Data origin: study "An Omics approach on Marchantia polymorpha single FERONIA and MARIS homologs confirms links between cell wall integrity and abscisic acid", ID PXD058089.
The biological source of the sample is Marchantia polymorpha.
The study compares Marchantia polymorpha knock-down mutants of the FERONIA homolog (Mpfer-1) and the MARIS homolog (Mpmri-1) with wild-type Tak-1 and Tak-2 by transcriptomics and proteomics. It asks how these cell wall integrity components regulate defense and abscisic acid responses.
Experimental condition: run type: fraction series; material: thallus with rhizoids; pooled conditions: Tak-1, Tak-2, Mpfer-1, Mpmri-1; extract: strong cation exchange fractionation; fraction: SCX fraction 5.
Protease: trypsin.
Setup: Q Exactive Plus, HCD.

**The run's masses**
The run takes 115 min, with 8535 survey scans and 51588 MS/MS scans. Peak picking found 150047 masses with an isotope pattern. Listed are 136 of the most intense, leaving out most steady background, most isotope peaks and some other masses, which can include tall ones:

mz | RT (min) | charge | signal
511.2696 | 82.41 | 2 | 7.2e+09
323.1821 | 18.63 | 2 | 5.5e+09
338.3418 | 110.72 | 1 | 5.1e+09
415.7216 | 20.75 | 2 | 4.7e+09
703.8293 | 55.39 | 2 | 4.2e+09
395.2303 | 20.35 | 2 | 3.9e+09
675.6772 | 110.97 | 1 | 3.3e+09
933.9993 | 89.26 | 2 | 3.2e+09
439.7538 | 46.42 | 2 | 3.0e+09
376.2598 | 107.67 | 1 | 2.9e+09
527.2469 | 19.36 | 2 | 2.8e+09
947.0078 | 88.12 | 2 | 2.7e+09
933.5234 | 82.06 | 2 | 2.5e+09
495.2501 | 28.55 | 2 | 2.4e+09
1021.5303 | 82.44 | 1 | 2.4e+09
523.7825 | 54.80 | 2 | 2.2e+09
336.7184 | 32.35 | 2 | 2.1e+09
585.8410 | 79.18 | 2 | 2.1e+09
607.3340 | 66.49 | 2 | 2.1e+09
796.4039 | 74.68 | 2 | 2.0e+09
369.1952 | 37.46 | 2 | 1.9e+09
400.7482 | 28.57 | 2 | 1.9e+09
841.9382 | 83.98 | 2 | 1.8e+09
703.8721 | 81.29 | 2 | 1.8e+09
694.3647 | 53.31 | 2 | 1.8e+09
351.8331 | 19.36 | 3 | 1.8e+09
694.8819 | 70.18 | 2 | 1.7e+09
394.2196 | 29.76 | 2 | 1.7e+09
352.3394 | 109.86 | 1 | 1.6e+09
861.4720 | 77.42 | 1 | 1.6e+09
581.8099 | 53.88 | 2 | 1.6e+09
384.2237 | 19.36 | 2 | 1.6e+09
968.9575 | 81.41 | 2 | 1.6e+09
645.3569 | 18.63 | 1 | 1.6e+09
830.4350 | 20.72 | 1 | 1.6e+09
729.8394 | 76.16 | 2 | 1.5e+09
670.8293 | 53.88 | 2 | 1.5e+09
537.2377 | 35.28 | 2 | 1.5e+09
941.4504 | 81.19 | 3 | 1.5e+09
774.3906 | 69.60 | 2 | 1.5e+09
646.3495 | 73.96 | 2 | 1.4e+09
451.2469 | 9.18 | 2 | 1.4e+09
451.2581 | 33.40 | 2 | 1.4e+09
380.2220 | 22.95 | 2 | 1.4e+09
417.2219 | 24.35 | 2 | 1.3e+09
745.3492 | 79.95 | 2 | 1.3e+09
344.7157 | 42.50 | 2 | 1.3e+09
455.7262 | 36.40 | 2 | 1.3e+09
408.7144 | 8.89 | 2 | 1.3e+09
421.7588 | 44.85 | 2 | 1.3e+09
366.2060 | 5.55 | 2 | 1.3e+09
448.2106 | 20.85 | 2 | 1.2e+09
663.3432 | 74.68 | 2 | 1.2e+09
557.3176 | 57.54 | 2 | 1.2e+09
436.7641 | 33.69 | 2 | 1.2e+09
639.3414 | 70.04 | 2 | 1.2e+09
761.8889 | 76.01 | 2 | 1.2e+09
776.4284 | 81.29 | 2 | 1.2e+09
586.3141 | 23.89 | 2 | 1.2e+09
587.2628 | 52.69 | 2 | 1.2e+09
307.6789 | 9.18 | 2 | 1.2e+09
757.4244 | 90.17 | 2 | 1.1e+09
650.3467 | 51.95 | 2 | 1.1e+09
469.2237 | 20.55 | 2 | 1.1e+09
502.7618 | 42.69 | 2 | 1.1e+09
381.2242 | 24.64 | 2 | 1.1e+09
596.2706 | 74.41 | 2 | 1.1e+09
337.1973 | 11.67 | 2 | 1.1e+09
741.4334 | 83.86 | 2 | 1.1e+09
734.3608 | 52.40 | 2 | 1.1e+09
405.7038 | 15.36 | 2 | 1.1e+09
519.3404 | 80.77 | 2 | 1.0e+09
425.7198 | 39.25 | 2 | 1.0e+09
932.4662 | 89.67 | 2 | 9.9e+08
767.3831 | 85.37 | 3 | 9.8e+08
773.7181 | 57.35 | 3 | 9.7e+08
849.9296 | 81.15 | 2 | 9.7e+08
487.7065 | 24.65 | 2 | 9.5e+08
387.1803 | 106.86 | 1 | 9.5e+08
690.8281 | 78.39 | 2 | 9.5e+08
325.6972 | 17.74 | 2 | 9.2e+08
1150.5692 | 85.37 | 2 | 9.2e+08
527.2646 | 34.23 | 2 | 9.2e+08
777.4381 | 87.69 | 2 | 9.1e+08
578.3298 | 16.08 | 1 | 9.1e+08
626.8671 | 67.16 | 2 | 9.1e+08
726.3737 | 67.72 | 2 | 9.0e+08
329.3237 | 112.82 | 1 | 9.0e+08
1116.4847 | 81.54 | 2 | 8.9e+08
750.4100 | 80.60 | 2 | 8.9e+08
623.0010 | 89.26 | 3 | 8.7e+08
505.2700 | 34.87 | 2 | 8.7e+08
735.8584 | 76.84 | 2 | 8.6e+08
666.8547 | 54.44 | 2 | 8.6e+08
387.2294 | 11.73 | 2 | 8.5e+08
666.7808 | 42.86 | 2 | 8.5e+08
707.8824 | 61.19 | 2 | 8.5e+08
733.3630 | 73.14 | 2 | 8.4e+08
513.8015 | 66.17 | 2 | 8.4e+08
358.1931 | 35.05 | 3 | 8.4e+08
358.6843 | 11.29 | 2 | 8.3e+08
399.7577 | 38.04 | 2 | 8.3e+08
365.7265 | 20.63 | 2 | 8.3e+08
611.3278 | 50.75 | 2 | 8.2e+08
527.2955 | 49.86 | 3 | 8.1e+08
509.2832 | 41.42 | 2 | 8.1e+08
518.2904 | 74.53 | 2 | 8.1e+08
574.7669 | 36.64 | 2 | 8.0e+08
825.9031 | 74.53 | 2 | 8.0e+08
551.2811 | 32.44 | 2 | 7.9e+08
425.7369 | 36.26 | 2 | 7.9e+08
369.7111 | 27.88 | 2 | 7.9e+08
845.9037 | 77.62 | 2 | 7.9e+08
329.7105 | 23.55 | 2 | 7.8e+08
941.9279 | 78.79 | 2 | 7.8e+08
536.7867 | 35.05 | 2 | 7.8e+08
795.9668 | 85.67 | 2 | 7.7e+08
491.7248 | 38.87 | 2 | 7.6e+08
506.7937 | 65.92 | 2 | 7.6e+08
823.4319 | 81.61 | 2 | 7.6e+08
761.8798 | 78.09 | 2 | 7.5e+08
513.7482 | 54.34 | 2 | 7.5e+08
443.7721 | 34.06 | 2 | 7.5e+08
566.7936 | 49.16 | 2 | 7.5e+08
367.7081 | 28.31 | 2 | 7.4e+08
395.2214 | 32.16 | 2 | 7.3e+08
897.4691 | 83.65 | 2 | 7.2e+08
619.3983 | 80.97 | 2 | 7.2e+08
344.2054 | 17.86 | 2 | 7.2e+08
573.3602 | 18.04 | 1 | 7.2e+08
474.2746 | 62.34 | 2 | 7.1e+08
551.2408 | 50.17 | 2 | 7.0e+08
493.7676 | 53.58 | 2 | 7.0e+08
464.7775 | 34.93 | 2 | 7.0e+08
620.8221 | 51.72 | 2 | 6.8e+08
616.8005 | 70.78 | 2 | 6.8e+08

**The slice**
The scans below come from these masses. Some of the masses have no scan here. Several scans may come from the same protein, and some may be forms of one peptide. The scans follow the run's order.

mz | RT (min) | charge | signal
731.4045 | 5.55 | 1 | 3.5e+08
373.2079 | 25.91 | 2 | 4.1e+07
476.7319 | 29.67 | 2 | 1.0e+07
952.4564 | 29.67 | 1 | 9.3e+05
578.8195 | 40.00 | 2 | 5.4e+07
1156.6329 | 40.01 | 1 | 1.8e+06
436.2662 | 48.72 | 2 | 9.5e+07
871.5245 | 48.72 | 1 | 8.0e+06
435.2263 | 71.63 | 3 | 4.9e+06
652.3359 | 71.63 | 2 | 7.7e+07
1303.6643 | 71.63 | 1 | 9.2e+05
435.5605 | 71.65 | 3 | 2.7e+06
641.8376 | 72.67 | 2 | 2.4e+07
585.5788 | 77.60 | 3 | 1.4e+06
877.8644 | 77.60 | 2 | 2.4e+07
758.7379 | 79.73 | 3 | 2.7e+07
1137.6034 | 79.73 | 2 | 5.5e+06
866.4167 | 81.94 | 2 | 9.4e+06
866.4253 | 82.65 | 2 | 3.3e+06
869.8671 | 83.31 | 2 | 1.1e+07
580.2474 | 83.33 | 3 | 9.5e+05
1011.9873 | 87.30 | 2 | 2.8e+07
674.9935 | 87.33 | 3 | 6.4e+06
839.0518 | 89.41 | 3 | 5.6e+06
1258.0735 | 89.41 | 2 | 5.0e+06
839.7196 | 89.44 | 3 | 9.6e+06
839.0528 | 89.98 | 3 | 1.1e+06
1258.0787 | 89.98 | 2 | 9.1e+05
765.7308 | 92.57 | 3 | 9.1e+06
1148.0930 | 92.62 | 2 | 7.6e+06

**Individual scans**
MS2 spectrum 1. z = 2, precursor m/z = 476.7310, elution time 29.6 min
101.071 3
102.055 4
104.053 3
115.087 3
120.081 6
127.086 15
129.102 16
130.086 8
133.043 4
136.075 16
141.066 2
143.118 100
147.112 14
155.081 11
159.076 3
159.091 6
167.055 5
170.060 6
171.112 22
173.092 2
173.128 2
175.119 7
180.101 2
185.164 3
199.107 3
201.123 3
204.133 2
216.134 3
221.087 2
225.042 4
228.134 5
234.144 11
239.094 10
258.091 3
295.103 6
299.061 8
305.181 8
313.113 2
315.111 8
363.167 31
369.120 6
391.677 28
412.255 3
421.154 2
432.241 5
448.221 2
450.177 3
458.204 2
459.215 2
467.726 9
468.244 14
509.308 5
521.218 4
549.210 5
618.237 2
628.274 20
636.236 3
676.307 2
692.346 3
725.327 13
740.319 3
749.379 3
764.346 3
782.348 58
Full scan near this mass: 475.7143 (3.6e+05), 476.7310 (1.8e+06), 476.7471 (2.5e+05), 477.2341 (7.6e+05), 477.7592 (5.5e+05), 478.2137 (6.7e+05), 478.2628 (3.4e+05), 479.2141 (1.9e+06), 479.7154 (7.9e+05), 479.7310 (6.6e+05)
Best match: GIGPC[Carbamidomethyl]YASK - almost certain
Protein: Adenylosuccinate synthetase, chloroplastic (PURA, A0A176VFQ6)
What each peak is: {"143.118": "a(2)", "782.348": "y(7)", "363.167": "y(6)(2+)", "391.677": "y(7)(2+)", "171.112": "b(2)", "628.274": "y(5)", "129.102": "y(1)-H2O", "136.075": "Y immonium", "127.086": "internal-GP-CO", "468.244": "y(4)", "147.112": "y(1)", "725.327": "y(6)", "234.144": "y(2)", "155.081": "internal-GP", "467.726": "prec-H2O(2+)", "305.181": "y(3)", "130.086": "y(1)-NH3", "315.111": "internal-GPC[Carbamidomethyl]", "228.134": "b(3)", "133.043": "C(cam) immonium", "258.091": "internal-PC[Carbamidomethyl]", "216.134": "y(2)-H2O", "159.076": "internal-AS", "448.221": "y(8)(2+)", "141.066": "internal-AS-H2O", "421.154": "internal-PC[Carbamidomethyl]Y"}

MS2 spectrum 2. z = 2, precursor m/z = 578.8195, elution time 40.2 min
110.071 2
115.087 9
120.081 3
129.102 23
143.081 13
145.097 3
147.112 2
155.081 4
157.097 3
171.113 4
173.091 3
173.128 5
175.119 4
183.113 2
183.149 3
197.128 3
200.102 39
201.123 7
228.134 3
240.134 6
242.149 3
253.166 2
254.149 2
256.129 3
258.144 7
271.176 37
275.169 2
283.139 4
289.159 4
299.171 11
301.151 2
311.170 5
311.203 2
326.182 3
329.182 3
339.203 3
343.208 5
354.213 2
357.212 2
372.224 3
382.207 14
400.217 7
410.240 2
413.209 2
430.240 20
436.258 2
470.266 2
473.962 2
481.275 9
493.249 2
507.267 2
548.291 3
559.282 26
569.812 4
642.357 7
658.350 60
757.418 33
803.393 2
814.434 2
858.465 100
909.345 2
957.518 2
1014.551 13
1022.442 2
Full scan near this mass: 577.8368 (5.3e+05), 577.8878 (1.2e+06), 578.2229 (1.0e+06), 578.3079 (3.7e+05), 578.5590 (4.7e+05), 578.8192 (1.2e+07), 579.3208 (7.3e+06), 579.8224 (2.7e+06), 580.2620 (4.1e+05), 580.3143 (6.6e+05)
Best match: AAGVTVVESPAR - almost certain
Protein: Succinate--CoA ligase [ADP-forming] subunit alpha, mitochondrial (AXG93_319s1050, A0A176W4L5)
What each peak is: {"858.465": "y(8)", "658.350": "y(6)", "200.102": "b(3)", "271.176": "a(4)", "757.418": "y(7)", "559.282": "y(5)", "129.102": "internal-GV-CO", "430.240": "y(4)", "382.207": "b(5)-H2O", "1014.551": "y(10)", "143.081": "b(2)", "299.171": "b(4)", "115.087": "a(2)", "481.275": "b(6)-H2O", "201.123": "internal-VT", "258.144": "internal-GVT", "400.217": "b(5)", "240.134": "internal-GVT-H2O", "173.128": "internal-VT-CO", "343.208": "y(3)", "175.119": "y(1)", "569.812": "prec-H2O(2+)", "372.224": "a(5)", "256.129": "internal-SPA", "329.182": "internal-AGVT", "157.097": "internal-GV", "326.182": "y(3)-NH3", "228.134": "internal-AGV", "357.212": "internal-GVTV", "183.113": "internal-VT-H2O", "814.434": "b(9)", "413.209": "y(4)-NH3", "470.266": "y(9)-H2O(2+)"}

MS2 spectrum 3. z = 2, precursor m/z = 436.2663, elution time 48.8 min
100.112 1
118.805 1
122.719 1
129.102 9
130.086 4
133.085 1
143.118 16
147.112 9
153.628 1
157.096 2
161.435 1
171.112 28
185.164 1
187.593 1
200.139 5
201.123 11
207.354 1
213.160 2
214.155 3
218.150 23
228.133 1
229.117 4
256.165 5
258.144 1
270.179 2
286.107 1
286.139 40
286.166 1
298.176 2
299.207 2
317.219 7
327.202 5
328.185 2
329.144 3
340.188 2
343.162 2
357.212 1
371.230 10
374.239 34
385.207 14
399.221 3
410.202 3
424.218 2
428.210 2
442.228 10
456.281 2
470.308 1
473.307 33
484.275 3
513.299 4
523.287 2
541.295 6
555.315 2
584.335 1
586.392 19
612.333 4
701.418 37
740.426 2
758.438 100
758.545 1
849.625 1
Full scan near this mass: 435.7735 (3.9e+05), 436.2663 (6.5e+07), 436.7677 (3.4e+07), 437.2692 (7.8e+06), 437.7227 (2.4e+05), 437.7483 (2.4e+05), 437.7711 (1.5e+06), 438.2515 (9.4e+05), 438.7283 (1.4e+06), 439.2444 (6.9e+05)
Best match: LGDIVGVAK - almost certain
Protein: Adenylosuccinate synthetase, chloroplastic (PURA, A0A176VFQ6)
What each peak is: {"758.438": "y(8)", "286.139": "b(3)", "701.418": "y(7)", "374.239": "y(4)", "473.307": "y(5)", "171.112": "b(2)", "218.150": "y(2)", "586.392": "y(6)", "143.118": "a(2)", "385.207": "internal-GDIV", "201.123": "y(2)-NH3", "371.230": "a(4)", "129.102": "y(1)-H2O", "147.112": "y(1)", "317.219": "y(3)", "200.139": "y(2)-H2O", "327.202": "internal-VGVA", "256.165": "internal-VGV", "229.117": "internal-DI", "130.086": "y(1)-NH3", "399.221": "b(4)", "299.207": "y(3)-H2O", "456.281": "y(5)-NH3", "213.160": "internal-IV", "740.426": "y(8)-H2O", "328.185": "internal-DIV", "270.179": "internal-IVG", "555.315": "b(6)", "157.096": "internal-VG", "185.164": "internal-IV-CO", "357.212": "y(4)-NH3", "258.144": "a(3)", "228.133": "internal-GVA"}

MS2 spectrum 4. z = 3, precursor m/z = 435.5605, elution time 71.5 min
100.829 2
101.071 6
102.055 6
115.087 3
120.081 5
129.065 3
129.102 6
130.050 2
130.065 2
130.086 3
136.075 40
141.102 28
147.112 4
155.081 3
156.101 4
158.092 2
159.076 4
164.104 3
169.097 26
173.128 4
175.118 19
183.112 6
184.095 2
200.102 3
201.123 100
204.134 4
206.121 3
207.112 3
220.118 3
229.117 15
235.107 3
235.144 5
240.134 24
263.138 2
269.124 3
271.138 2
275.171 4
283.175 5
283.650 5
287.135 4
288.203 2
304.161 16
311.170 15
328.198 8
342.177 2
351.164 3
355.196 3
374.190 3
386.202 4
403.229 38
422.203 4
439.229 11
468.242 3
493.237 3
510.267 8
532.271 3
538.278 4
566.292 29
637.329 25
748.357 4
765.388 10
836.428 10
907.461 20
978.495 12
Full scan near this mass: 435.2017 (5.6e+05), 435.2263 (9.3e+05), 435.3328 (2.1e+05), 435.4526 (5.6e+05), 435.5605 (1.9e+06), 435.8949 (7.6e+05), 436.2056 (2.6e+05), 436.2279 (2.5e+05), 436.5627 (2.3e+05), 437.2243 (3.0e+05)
Best match: DLPAAAQAYVER via the M+1 peak - almost certain
Protein: Adenylosuccinate synthetase, chloroplastic (PURA, A0A176VFQ6)
What each peak is: {"201.123": "a(2)", "136.075": "Y immonium", "403.229": "y(3)", "566.292": "y(4)", "141.102": "internal-PA-CO", "169.097": "internal-PA", "637.329": "y(5)", "240.134": "internal-PAA", "907.461": "y(8)", "175.118": "y(1)", "304.161": "y(2)", "229.117": "b(2)", "311.170": "internal-PAAA", "978.495": "y(9)", "439.229": "internal-PAAAQ", "765.388": "y(6)", "836.428": "y(7)", "510.267": "internal-PAAAQA", "101.071": "Q immonium", "102.055": "E immonium", "235.144": "internal-YV-CO", "283.650": "y(4)(2+)", "538.278": "y(10)(2+)", "748.357": "y(6)-NH3", "386.202": "y(3)-NH3", "287.135": "y(2)-NH3", "468.242": "b(5)", "207.112": "internal-AY-CO", "374.190": "y(6)-H2O(2+)", "235.107": "internal-AY", "200.102": "internal-AQ", "271.138": "internal-AAQ", "342.177": "internal-AAAQ", "158.092": "y(1)-NH3", "263.138": "internal-YV"}

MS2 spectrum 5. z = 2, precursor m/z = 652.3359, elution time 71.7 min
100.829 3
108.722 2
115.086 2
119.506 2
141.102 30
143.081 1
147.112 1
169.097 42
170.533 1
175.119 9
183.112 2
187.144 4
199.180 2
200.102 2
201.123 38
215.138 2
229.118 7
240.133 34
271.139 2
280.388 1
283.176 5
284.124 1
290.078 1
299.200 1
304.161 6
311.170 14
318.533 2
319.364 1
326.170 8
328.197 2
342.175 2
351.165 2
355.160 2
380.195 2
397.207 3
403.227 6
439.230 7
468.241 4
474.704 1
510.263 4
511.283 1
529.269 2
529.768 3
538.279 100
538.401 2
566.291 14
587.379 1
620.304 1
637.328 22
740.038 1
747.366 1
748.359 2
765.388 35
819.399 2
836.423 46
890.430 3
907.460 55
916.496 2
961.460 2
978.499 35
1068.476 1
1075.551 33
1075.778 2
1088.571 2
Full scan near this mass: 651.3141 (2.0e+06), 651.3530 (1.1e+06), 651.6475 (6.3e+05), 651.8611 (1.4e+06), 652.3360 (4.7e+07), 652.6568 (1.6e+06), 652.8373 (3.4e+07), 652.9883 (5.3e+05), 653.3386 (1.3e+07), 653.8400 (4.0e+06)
Best match: DLPAAAQAYVER - almost certain
Protein: Adenylosuccinate synthetase, chloroplastic (PURA, A0A176VFQ6)
What each peak is: {"538.279": "y(10)(2+)", "907.460": "y(8)", "836.423": "y(7)", "169.097": "internal-PA", "201.123": "a(2)", "765.388": "y(6)", "978.499": "y(9)", "240.133": "internal-PAA", "1075.551": "y(10)", "141.102": "internal-PA-CO", "637.328": "y(5)", "311.170": "internal-PAAA", "566.291": "y(4)", "175.119": "y(1)", "326.170": "b(3)", "229.118": "b(2)", "439.230": "internal-PAAAQ", "403.227": "y(3)", "304.161": "y(2)", "468.241": "b(5)", "510.263": "internal-PAAAQA", "397.207": "b(4)", "529.768": "y(10)-NH3(2+)", "890.430": "y(8)-NH3", "748.359": "y(6)-NH3", "529.269": "y(10)-H2O(2+)", "200.102": "internal-AQ", "115.086": "internal-AA-CO", "271.139": "internal-AAQ", "819.399": "y(7)-NH3", "342.175": "internal-AAAQ", "143.081": "internal-AA", "620.304": "y(5)-NH3"}

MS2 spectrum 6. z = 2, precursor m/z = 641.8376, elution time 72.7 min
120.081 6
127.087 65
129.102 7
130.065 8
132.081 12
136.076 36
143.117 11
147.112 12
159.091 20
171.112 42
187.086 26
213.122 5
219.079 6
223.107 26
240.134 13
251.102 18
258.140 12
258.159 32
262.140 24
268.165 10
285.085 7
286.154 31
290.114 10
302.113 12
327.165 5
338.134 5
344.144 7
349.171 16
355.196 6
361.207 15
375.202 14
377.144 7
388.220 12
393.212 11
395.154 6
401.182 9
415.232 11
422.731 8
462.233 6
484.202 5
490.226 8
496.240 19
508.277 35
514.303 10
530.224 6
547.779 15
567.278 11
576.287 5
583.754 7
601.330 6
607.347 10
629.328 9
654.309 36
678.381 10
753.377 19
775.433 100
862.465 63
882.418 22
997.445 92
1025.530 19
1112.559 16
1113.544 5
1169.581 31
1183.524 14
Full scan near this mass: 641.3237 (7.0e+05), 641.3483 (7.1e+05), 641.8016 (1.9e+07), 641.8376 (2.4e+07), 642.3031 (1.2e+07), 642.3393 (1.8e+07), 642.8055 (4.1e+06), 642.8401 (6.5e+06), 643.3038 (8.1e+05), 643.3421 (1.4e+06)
Best match: LGSYSPAVFVDK - almost certain
Protein: Succinate--CoA ligase [ADP-forming] subunit alpha, mitochondrial (AXG93_319s1050, A0A176W4L5)
What each peak is: {"775.433": "y(7)", "862.465": "y(8)", "171.112": "b(2)", "136.076": "Y immonium", "508.277": "y(4)", "1169.581": "y(11)", "223.107": "internal-SY-CO", "262.140": "y(2)", "1025.530": "y(9)", "251.102": "internal-SY", "1112.559": "y(10)", "361.207": "y(3)", "547.779": "y(10)-H2O(2+)", "240.134": "b(3)-H2O", "147.112": "y(1)", "388.220": "y(7)(2+)", "415.232": "internal-PAVF", "143.117": "a(2)", "678.381": "y(6)", "607.347": "y(5)", "268.165": "internal-PAV", "514.303": "internal-PAVFV", "629.328": "internal-PAVFVD", "490.226": "b(5)-H2O", "422.731": "y(8)-H2O(2+)", "129.102": "y(1)-H2O", "395.154": "internal-GSYS", "355.196": "internal-SPAV", "120.081": "F immonium", "338.134": "internal-SYS", "576.287": "y(11)-H2O(2+)"}

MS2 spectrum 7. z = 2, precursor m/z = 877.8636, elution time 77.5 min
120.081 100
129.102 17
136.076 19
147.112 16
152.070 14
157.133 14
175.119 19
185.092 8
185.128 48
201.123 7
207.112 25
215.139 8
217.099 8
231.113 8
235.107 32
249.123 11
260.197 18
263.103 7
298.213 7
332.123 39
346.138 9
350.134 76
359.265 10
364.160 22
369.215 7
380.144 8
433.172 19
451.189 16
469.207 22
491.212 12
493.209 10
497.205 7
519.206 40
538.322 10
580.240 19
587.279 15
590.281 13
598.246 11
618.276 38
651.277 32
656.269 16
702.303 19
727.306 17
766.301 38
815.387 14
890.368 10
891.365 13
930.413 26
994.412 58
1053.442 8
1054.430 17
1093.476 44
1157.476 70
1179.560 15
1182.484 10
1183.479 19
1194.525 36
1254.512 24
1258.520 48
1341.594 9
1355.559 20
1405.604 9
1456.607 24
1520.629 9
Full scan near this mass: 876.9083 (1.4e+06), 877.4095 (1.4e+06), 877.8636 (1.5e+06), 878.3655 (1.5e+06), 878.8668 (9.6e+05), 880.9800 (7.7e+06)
Best match: FSDFTYDLDAEM[Oxidation]ER - almost certain
Protein: Adenylosuccinate synthetase, chloroplastic (PURA, A0A176VFQ6)
What each peak is: {"120.081": "F immonium", "350.134": "b(3)", "1157.476": "y(9)", "994.412": "y(8)", "1258.520": "y(10)", "1093.476": "y(9)-CH4SO", "332.123": "b(3)-H2O", "766.301": "y(6)", "1194.525": "y(10)-CH4SO", "235.107": "b(2)", "651.277": "y(5)", "930.413": "y(8)-CH4SO", "207.112": "a(2)", "469.207": "a(4)", "702.303": "y(6)-CH4SO", "175.119": "y(1)", "136.076": "Y immonium", "580.240": "y(4)", "451.189": "y(3)", "587.279": "y(5)-CH4SO", "815.387": "y(7)-CH4SO", "249.123": "internal-FT", "598.246": "b(5)", "1341.594": "y(11)-CH4SO", "1405.604": "y(11)", "1520.629": "y(12)", "380.144": "internal-TYD", "217.099": "b(2)-H2O", "231.113": "internal-FT-H2O", "263.103": "internal-DF", "497.205": "b(4)"}
Likely co-fragmented peptide: IALTTAEYYAYEC[Carbamidomethyl]GK, 2+, precursor 876.91. Ions: y(1) 147.112, b(2) 185.128, b(3) 298.213, y(4) 493.209, y(5) 656.269, y(6) 727.306, y(7) 890.368

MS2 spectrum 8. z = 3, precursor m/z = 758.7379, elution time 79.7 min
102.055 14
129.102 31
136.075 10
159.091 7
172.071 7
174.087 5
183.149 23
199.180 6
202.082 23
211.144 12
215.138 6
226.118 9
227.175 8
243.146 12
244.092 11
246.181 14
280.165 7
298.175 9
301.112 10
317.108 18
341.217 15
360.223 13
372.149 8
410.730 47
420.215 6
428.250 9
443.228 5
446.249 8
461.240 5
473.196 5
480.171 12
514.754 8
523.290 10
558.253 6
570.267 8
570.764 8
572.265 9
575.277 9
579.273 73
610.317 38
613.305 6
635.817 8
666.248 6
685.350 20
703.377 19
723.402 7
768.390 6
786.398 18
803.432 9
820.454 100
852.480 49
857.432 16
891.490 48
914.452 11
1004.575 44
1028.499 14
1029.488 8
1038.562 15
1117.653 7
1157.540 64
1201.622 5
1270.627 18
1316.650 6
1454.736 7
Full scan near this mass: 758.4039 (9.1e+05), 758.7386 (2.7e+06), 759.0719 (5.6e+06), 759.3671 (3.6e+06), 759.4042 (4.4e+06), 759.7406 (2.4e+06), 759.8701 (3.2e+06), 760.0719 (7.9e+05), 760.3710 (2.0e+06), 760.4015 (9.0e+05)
Best match: KADEQLTAGNEILAPISYNKV - almost certain
Protein: Ribosomal protein L13a (AXG93_1193s1060, A0A176WL93)
What each peak is: {"820.454": "y(7)", "579.273": "b(11)(2+)", "1157.540": "b(11)", "891.490": "y(8)", "410.730": "y(7)(2+)", "1004.575": "y(9)", "610.317": "y(5)", "183.149": "internal-PI-CO", "685.350": "b(6)", "703.377": "internal-PISYNK", "1270.627": "b(12)", "786.398": "b(7)", "857.432": "b(8)", "1028.499": "b(10)", "102.055": "E immonium", "246.181": "y(2)", "360.223": "y(3)", "211.144": "internal-PI", "243.146": "internal-NK", "914.452": "b(9)", "244.092": "internal-NE", "136.075": "Y immonium", "301.112": "internal-GNE", "523.290": "y(4)", "298.175": "internal-PIS", "572.265": "b(5)", "803.432": "y(7)-NH3", "575.277": "internal-PISYN", "570.764": "b(11)-NH3(2+)", "227.175": "internal-IL", "514.754": "b(10)(2+)", "635.817": "b(12)(2+)", "372.149": "internal-AGNE", "570.267": "b(11)-H2O(2+)", "446.249": "y(8)(2+)", "1454.736": "b(14)", "1117.653": "y(10)", "723.402": "y(6)", "172.071": "internal-GN", "280.165": "internal-PIS-H2O", "420.215": "b(8)-H2O(2+)", "199.180": "internal-IL-CO", "215.138": "internal-LT", "768.390": "b(7)-H2O", "461.240": "internal-PISY"}
Likely co-fragmented peptide: NSDYWPVLDSPPK, 2+, precursor 759.37. Ions: b(2) 202.082, b(3) 317.108, y(3) 341.217, y(4) 428.250, b(4) 480.171, b(5) 666.248, y(8) 852.480, y(9) 1038.562, y(10) 1201.622, y(11) 1316.650

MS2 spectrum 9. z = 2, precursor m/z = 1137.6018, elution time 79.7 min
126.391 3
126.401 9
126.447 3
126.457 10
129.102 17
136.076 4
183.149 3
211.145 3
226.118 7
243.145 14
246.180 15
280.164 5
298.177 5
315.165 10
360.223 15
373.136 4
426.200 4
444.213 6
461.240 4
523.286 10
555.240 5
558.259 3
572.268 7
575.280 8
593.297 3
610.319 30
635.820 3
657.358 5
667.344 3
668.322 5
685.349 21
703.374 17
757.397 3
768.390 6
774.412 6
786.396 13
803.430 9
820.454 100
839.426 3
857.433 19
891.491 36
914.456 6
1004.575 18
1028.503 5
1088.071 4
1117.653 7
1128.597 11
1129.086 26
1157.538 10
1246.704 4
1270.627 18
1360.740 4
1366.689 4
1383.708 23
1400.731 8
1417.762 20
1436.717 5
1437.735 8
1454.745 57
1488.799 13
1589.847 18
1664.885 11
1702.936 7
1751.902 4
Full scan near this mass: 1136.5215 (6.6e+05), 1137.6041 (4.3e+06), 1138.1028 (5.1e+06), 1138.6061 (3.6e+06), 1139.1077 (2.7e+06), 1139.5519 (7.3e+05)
The same neutral mass as scan 8, at another charge and at about the same time. Shared peaks include that scan's y(2), y(3), y(4), y(5), y(7), y(8), y(9) and y(10).
Best match: KADEQLTAGNEILAPISYNKV - almost certain
Protein: Ribosomal protein L13a (AXG93_1193s1060, A0A176WL93)
What each peak is: {"820.454": "y(7)", "1454.745": "b(14)", "891.491": "y(8)", "610.319": "y(5)", "1129.086": "prec-NH3(2+)", "1383.708": "b(13)", "685.349": "b(6)", "1417.762": "y(13)", "857.433": "b(8)", "1270.627": "b(12)", "1589.847": "y(15)", "1004.575": "y(9)", "703.374": "internal-PISYNK", "246.180": "y(2)", "360.223": "y(3)", "243.145": "internal-NK", "786.396": "b(7)", "1488.799": "y(14)", "1664.885": "b(16)", "1128.597": "prec-H2O(2+)", "315.165": "b(3)", "1157.538": "b(11)", "523.286": "y(4)", "803.430": "y(7)-NH3", "1400.731": "y(13)-NH3", "575.280": "internal-PISYN", "572.268": "b(5)", "1117.653": "y(10)", "1702.936": "y(16)", "768.390": "b(7)-H2O", "914.456": "b(9)", "1028.503": "b(10)", "298.177": "internal-PIS", "280.164": "internal-PIS-H2O", "657.358": "a(6)", "555.240": "b(5)-NH3", "668.322": "b(6)-NH3", "373.136": "internal-DEQ", "1360.740": "y(12)", "1246.704": "y(11)", "461.240": "internal-PISY", "1751.902": "b(17)", "1366.689": "b(13)-NH3", "136.076": "Y immonium", "426.200": "b(4)-H2O", "667.344": "b(6)-H2O", "839.426": "b(8)-H2O", "593.297": "y(5)-NH3", "183.149": "internal-PI-CO", "211.145": "internal-PI", "635.820": "b(12)(2+)"}

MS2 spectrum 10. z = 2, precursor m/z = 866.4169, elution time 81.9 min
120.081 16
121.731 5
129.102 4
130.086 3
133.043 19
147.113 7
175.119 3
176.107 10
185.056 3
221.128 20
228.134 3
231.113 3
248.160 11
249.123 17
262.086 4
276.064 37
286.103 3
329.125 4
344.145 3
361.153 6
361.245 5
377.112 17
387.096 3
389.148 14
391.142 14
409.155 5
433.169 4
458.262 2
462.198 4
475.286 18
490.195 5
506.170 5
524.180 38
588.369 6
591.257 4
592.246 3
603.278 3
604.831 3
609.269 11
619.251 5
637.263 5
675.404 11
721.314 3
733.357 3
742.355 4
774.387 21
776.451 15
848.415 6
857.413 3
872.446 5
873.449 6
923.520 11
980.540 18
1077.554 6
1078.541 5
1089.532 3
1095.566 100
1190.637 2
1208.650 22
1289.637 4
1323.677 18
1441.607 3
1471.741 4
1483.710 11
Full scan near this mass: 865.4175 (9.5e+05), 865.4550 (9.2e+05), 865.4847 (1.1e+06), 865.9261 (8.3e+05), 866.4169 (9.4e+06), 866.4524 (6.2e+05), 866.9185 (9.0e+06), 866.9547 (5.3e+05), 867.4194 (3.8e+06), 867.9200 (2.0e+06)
Best match: FTC[Carbamidomethyl]DIN[Deamidated]GFTSINLTK - almost certain
Protein: Adenylosuccinate synthetase, chloroplastic (PURA, A0A176VFQ6)
What each peak is: {"1095.566": "y(10)", "524.180": "b(4)", "276.064": "internal-C[Carbamidomethyl]D", "1208.650": "y(11)", "221.128": "a(2)", "133.043": "C(cam) immonium", "1323.677": "y(12)", "475.286": "y(4)", "980.540": "y(9)", "377.112": "internal-TC[Carbamidomethyl]D", "249.123": "b(2)", "120.081": "F immonium", "776.451": "y(7)", "391.142": "b(3)-H2O", "389.148": "internal-C[Carbamidomethyl]DI", "923.520": "y(8)", "248.160": "y(2)", "675.404": "y(6)", "609.269": "a(5)", "1483.710": "y(13)", "147.113": "y(1)", "588.369": "y(5)", "1077.554": "y(10)-H2O", "490.195": "internal-TC[Carbamidomethyl]DI", "619.251": "b(5)-H2O", "361.245": "y(3)", "637.263": "b(5)", "506.170": "b(4)-H2O", "1078.541": "y(10)-NH3", "409.155": "b(3)", "262.086": "internal-TC[Carbamidomethyl]", "129.102": "y(1)-H2O", "742.355": "y(13)(2+)", "604.831": "y(11)(2+)", "231.113": "b(2)-H2O", "228.134": "internal-IN", "857.413": "prec-H2O(2+)", "130.086": "y(1)-NH3", "733.357": "y(13)-H2O(2+)", "344.145": "internal-DIN[Deamidated]", "1190.637": "y(11)-H2O", "458.262": "y(4)-NH3"}

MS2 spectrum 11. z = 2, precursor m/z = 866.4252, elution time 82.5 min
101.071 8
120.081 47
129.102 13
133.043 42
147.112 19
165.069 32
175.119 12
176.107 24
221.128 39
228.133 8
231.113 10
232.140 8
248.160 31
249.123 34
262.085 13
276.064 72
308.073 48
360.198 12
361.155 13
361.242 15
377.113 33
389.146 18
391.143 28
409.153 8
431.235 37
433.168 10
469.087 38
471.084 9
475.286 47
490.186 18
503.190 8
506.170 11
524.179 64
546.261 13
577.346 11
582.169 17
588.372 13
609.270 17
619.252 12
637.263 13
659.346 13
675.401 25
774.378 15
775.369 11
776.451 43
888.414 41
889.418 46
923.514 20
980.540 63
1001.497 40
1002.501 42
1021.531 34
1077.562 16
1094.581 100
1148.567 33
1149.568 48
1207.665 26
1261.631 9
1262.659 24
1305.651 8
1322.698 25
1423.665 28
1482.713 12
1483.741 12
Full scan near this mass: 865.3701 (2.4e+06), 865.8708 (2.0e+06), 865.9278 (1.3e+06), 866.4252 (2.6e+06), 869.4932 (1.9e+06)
Best match: FTC[Carbamidomethyl]DINGFTSINLTK via the M+1 peak - almost certain
Protein: Adenylosuccinate synthetase, chloroplastic (PURA, A0A176VFQ6)
What each peak is: {"1094.581": "y(10)", "276.064": "internal-C[Carbamidomethyl]D", "524.179": "b(4)", "980.540": "y(9)", "475.286": "y(4)", "120.081": "F immonium", "776.451": "y(7)", "133.043": "C(cam) immonium", "221.128": "a(2)", "249.123": "b(2)", "377.113": "internal-TC[Carbamidomethyl]D", "248.160": "y(2)", "391.143": "b(3)-H2O", "1207.665": "y(11)", "675.401": "y(6)", "1322.698": "y(12)", "923.514": "y(8)", "147.112": "y(1)", "389.146": "internal-C[Carbamidomethyl]DI", "609.270": "a(5)", "1077.562": "y(10)-NH3", "361.242": "y(3)", "262.085": "internal-TC[Carbamidomethyl]", "588.372": "y(5)", "637.263": "b(5)", "129.102": "y(1)-H2O", "619.252": "b(5)-H2O", "1482.713": "y(13)", "506.170": "b(4)-H2O", "231.113": "b(2)-H2O", "503.190": "internal-C[Carbamidomethyl]DIN", "409.153": "b(3)", "228.133": "internal-IN"}

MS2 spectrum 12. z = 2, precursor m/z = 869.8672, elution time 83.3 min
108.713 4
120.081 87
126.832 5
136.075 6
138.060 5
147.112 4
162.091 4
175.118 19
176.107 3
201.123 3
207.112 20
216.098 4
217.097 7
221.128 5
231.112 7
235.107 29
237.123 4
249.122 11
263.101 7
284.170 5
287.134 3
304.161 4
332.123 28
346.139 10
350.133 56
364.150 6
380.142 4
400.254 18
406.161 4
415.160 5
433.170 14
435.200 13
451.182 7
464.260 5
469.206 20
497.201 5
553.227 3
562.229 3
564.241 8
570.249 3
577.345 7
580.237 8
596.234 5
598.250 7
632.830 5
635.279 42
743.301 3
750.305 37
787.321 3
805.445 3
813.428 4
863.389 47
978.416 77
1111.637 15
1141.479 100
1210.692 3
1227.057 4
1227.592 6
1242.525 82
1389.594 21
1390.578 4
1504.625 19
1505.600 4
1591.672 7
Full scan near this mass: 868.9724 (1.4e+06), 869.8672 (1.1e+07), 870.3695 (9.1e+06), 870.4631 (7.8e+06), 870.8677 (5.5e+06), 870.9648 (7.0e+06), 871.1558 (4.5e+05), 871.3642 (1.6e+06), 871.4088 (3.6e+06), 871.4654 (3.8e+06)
Compared with scan 7, the neutral mass is about 15.99 Da lighter. The peaks in common include scan 7's b(2), b(3), b(4), b(5) and y(1). Shifted by that mass: scan 7's y(3) to 435.200, y(4) to 564.241, y(5) to 635.279, y(6) to 750.305, y(8) to 978.416.
Best match: FSDFTYDLDAEMER - almost certain
Protein: Adenylosuccinate synthetase, chloroplastic (PURA, A0A176VFQ6)
What each peak is: {"1141.479": "y(9)", "120.081": "F immonium", "1242.525": "y(10)", "978.416": "y(8)", "350.133": "b(3)", "863.389": "y(7)", "635.279": "y(5)", "750.305": "y(6)", "235.107": "b(2)", "332.123": "b(3)-H2O", "1389.594": "y(11)", "207.112": "a(2)", "469.206": "a(4)", "1504.625": "y(12)", "175.118": "y(1)", "435.200": "y(3)", "249.122": "internal-FT", "346.139": "internal-DFT-H2O", "564.241": "y(4)", "580.237": "b(5)-H2O", "451.182": "internal-SDFT", "231.112": "internal-FT-H2O", "263.101": "internal-DF", "598.250": "b(5)", "217.097": "b(2)-H2O", "364.150": "internal-DFT", "136.075": "Y immonium", "221.128": "internal-FT-CO", "497.201": "b(4)", "380.142": "internal-TYD", "304.161": "y(2)", "743.301": "b(6)-H2O", "787.321": "y(13)-H2O(2+)", "287.134": "y(2)-NH3"}

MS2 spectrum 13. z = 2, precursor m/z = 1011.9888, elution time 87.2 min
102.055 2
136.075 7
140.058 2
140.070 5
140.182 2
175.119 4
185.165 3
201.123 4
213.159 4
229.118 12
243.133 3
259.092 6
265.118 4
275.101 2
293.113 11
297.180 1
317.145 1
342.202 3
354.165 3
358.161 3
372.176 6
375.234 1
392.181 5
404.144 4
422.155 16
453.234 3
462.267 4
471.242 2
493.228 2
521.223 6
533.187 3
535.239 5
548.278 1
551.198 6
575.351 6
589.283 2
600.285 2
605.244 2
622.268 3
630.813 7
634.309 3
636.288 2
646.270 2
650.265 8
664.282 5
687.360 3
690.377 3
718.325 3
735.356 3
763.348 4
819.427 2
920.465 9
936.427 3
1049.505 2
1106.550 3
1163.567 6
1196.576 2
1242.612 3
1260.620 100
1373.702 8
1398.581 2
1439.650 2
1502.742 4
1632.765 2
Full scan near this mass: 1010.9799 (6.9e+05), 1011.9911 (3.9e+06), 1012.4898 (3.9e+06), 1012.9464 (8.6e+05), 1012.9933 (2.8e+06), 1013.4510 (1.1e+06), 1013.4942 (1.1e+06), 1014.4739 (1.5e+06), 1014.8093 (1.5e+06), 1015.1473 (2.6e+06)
Best match: VEYEELPGWTEDISSIR - almost certain
Protein: Adenylosuccinate synthetase, chloroplastic (PURA, A0A176VFQ6)
What each peak is: {"1260.620": "y(11)", "422.155": "internal-EYE", "229.118": "b(2)", "293.113": "internal-EY", "920.465": "y(8)", "650.265": "b(5)", "1373.702": "y(12)", "136.075": "Y immonium", "630.813": "y(11)(2+)", "551.198": "internal-EYEE", "575.351": "y(5)", "1163.567": "y(10)", "259.092": "internal-EE", "372.176": "internal-EEL", "521.223": "b(4)", "392.181": "b(3)", "535.239": "internal-YEEL", "763.348": "b(6)", "1502.742": "y(13)", "175.119": "y(1)", "404.144": "internal-EYE-H2O", "201.123": "a(2)", "462.267": "y(4)", "265.118": "internal-EY-CO", "687.360": "y(12)(2+)", "243.133": "internal-EL", "1106.550": "y(9)", "622.268": "a(5)", "1242.612": "y(11)-H2O", "690.377": "y(6)", "735.356": "a(6)", "358.161": "internal-EDI", "354.165": "internal-EEL-H2O", "819.427": "y(7)", "275.101": "internal-EY-H2O", "102.055": "E immonium", "493.228": "a(4)", "375.234": "y(3)"}

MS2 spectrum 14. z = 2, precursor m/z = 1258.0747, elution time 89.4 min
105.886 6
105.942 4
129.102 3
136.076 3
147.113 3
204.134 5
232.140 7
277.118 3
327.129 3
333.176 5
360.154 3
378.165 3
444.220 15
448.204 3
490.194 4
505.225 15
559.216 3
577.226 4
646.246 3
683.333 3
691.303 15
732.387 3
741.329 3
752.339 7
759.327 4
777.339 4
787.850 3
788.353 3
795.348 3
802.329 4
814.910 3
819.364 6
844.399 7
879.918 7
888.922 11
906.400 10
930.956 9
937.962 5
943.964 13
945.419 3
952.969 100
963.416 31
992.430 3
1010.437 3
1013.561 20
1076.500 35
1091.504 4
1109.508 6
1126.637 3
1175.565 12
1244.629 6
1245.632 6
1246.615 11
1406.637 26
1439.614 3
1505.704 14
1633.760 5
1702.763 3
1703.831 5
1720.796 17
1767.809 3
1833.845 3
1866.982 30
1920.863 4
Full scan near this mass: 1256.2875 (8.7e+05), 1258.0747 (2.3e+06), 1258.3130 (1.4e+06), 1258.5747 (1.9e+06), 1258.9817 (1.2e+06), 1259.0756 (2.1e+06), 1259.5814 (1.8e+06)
Best match: ADGTYSSLSQVC[Carbamidomethyl]AVLGSQWGDEGK - almost certain
Protein: Adenylosuccinate synthetase, chloroplastic (PURA, A0A176VFQ6)
What each peak is: {"1076.500": "y(10)", "963.416": "y(9)", "1406.637": "y(13)", "1720.796": "y(16)", "505.225": "y(5)", "691.303": "y(6)", "1505.704": "y(14)", "1175.565": "y(11)", "1246.615": "y(12)", "906.400": "y(8)", "1109.508": "b(11)", "819.364": "y(7)", "1633.760": "y(15)", "204.134": "y(2)", "333.176": "y(3)", "1091.504": "b(11)-H2O", "777.339": "b(8)-H2O", "802.329": "y(7)-NH3", "490.194": "b(5)-H2O", "577.226": "b(6)-H2O", "992.430": "b(10)-H2O", "1010.437": "b(10)", "136.076": "Y immonium", "327.129": "b(4)-H2O", "147.113": "y(1)", "129.102": "y(1)-H2O", "448.204": "y(4)", "795.348": "b(8)"}

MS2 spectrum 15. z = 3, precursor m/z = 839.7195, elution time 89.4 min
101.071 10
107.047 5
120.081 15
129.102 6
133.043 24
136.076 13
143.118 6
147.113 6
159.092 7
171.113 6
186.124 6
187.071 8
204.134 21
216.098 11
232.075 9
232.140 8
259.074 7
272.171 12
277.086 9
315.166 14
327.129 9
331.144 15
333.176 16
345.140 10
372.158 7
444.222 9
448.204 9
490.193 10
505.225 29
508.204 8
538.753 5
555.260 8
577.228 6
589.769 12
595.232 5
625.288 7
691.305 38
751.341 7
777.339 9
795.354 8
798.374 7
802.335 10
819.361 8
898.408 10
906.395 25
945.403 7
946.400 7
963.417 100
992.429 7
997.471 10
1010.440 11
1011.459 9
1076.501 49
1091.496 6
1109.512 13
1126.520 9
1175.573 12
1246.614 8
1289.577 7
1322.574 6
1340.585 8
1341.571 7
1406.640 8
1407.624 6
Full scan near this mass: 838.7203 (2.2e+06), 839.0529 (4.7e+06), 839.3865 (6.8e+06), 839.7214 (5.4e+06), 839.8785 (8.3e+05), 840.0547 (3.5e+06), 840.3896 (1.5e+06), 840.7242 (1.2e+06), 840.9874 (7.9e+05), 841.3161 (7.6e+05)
Best match: ADGTYSSLSQVC[Carbamidomethyl]AVLGSQWGDEGK via the M+2 peak - almost certain
Protein: Adenylosuccinate synthetase, chloroplastic (PURA, A0A176VFQ6)
What each peak is: {"963.417": "y(9)", "1076.501": "y(10)", "691.305": "y(6)", "505.225": "y(5)", "906.395": "y(8)", "133.043": "C(cam) immonium", "204.134": "y(2)", "333.176": "y(3)", "331.144": "internal-VC[Carbamidomethyl]A", "315.166": "y(3)-H2O", "1109.512": "b(11)", "136.076": "Y immonium", "1175.573": "y(11)", "1010.440": "b(10)", "216.098": "a(3)", "101.071": "Q immonium", "490.193": "b(5)-H2O", "345.140": "b(4)", "802.335": "y(7)-NH3", "232.075": "internal-C[Carbamidomethyl]A", "327.129": "b(4)-H2O", "777.339": "b(8)-H2O", "448.204": "y(4)", "1246.614": "y(12)", "1406.640": "y(13)", "1340.585": "b(13)", "187.071": "b(2)", "795.354": "b(8)", "508.204": "b(5)", "819.361": "y(7)", "946.400": "y(9)-H2O isotope", "945.403": "y(9)-H2O", "159.092": "W immonium", "992.429": "b(10)-H2O", "186.124": "y(2)-H2O", "1091.496": "b(11)-H2O", "577.228": "b(6)-H2O", "1322.574": "b(13)-H2O", "129.102": "y(1)-H2O", "143.118": "internal-AV-CO", "171.113": "internal-AV", "147.113": "y(1)", "595.232": "b(6)", "538.753": "y(10)(2+)"}

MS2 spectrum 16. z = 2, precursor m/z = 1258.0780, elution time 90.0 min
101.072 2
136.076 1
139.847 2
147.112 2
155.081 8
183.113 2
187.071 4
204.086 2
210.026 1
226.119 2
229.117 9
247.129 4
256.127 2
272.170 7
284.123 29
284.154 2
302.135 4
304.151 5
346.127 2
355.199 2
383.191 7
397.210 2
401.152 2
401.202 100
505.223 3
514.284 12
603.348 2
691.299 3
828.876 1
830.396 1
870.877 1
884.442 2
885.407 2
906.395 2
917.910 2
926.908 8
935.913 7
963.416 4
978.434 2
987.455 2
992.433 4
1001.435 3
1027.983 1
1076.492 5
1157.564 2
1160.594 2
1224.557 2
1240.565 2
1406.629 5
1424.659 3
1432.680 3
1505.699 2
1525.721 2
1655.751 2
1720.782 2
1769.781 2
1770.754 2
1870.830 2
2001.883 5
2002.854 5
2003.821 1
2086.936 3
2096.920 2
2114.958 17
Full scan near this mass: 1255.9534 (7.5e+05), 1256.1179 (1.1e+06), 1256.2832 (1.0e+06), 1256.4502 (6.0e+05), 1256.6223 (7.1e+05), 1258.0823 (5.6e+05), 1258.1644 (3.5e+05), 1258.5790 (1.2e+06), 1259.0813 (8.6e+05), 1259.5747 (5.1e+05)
The same precursor as scan 14. Recurring here: that scan's y(5), y(6), y(8), y(9), y(10), y(13), y(14) and y(16).
Best match: ADGTYSSLSQVC[Carbamidomethyl]AVLGSQWGDEGK - highly likely
Protein: Adenylosuccinate synthetase, chloroplastic (PURA, A0A176VFQ6)
What each peak is: {"1076.492": "y(10)", "1406.629": "y(13)", "187.071": "b(2)", "963.416": "y(9)", "992.433": "b(10)-H2O", "691.299": "y(6)", "505.223": "y(5)", "1505.699": "y(14)", "101.072": "Q immonium", "147.112": "y(1)", "1720.782": "y(16)", "906.395": "y(8)", "1157.564": "y(11)-H2O", "136.076": "Y immonium"}

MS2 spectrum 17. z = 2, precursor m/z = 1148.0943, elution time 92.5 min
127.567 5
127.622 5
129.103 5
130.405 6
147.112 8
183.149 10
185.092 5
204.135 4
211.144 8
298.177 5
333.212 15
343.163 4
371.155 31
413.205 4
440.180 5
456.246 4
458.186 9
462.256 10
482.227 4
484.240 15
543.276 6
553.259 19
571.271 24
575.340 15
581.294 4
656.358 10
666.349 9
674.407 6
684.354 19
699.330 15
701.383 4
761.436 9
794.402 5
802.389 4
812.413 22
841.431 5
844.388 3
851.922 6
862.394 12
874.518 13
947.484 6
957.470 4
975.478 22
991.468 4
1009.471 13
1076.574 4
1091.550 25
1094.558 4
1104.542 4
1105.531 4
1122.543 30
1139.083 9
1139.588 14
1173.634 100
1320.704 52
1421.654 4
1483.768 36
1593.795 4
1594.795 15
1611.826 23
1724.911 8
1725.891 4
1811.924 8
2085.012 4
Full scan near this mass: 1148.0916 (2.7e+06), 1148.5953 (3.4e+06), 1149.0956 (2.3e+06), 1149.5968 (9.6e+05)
Best match: IPSGESIQYFPSDLSVLESVK - almost certain
Protein: Adenylosuccinate synthetase, chloroplastic (PURA, A0A176VFQ6)
What each peak is: {"1173.634": "y(11)", "1320.704": "y(12)", "1483.768": "y(13)", "371.155": "internal-PSGE", "1122.543": "b(10)", "1091.550": "y(20)(2+)", "571.271": "b(6)", "1611.826": "y(14)", "812.413": "b(8)", "975.478": "b(9)", "553.259": "b(6)-H2O", "684.354": "b(7)", "575.340": "y(5)", "484.240": "b(5)", "333.212": "y(3)", "1594.795": "y(14)-NH3", "1139.588": "prec-NH3(2+)", "874.518": "y(8)", "183.149": "a(2)", "462.256": "y(4)", "656.358": "a(7)", "666.349": "b(7)-H2O", "1139.083": "prec-H2O(2+)", "458.186": "internal-PSGES", "761.436": "y(7)", "1811.924": "y(16)", "1724.911": "y(15)", "147.112": "y(1)", "211.144": "b(2)", "947.484": "a(9)", "543.276": "a(6)", "674.407": "y(6)", "298.177": "b(3)", "129.103": "y(1)-H2O", "185.092": "internal-PS", "794.402": "b(8)-H2O", "1076.574": "y(10)", "456.246": "a(5)", "413.205": "internal-PSDL", "1593.795": "y(14)-H2O", "1104.542": "b(10)-H2O", "2085.012": "y(19)", "957.470": "b(9)-H2O", "1105.531": "b(10)-NH3", "1421.654": "b(13)"}

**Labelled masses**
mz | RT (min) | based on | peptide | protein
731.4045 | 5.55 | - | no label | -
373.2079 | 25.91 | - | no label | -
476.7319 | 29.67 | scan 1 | GIGPC[Carbamidomethyl]YASK | PURA
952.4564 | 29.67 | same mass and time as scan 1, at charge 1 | GIGPC[Carbamidomethyl]YASK | PURA
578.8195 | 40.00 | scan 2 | AAGVTVVESPAR | Succinate--CoA ligase [ADP-forming] subunit alpha, mitochondrial (A0A176W4L5)
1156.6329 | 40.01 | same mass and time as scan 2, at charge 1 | AAGVTVVESPAR | Succinate--CoA ligase [ADP-forming] subunit alpha, mitochondrial (A0A176W4L5)
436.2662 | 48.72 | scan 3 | LGDIVGVAK | PURA
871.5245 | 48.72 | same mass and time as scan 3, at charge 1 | LGDIVGVAK | PURA
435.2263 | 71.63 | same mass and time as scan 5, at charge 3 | DLPAAAQAYVER | PURA
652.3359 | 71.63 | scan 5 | DLPAAAQAYVER | PURA
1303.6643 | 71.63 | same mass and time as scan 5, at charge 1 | DLPAAAQAYVER | PURA
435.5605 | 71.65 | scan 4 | DLPAAAQAYVER via the M+1 peak | PURA
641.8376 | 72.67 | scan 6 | LGSYSPAVFVDK | Succinate--CoA ligase [ADP-forming] subunit alpha, mitochondrial (A0A176W4L5)
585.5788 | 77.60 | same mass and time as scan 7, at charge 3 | FSDFTYDLDAEM[Oxidation]ER | PURA
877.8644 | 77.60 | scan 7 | FSDFTYDLDAEM[Oxidation]ER | PURA
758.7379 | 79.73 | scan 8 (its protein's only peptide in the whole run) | KADEQLTAGNEILAPISYNKV | Ribosomal protein L13a (A0A176WL93) (rests on one peptide)
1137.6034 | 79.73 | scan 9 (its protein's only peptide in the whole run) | KADEQLTAGNEILAPISYNKV | Ribosomal protein L13a (A0A176WL93) (rests on one peptide)
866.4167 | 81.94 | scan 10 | FTC[Carbamidomethyl]DIN[Deamidated]GFTSINLTK | PURA
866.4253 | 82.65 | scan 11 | FTC[Carbamidomethyl]DINGFTSINLTK via the M+1 peak | PURA
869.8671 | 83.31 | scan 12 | FSDFTYDLDAEMER | PURA
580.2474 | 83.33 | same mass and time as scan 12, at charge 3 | FSDFTYDLDAEMER | PURA
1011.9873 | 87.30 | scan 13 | VEYEELPGWTEDISSIR | PURA
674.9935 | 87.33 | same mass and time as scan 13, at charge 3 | VEYEELPGWTEDISSIR | PURA
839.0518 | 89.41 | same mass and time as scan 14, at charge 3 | ADGTYSSLSQVC[Carbamidomethyl]AVLGSQWGDEGK | PURA
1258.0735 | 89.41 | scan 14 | ADGTYSSLSQVC[Carbamidomethyl]AVLGSQWGDEGK | PURA
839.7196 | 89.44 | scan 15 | ADGTYSSLSQVC[Carbamidomethyl]AVLGSQWGDEGK via the M+2 peak | PURA
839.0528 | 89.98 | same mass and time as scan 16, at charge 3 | ADGTYSSLSQVC[Carbamidomethyl]AVLGSQWGDEGK | PURA
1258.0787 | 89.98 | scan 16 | ADGTYSSLSQVC[Carbamidomethyl]AVLGSQWGDEGK | PURA
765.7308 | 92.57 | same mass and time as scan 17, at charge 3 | IPSGESIQYFPSDLSVLESVK | PURA
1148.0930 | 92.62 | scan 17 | IPSGESIQYFPSDLSVLESVK | PURA

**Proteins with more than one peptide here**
- Scans 1, 3, 4, 5, 7, 10, 11, 12, 13, 14, 15, 16 and 17: 8 peptides of Adenylosuccinate synthetase, chloroplastic (PURA, A0A176VFQ6). These scans cover residues 86-109, 226-234, 266-279, 349-357, 407-421, 439-476 and 480-491 of its 516 residues.
- Scans 2 and 6: 2 peptides of Succinate--CoA ligase [ADP-forming] subunit alpha, mitochondrial (AXG93_319s1050, A0A176W4L5). These scans cover residues 30-41 and 304-315 of its 330 residues.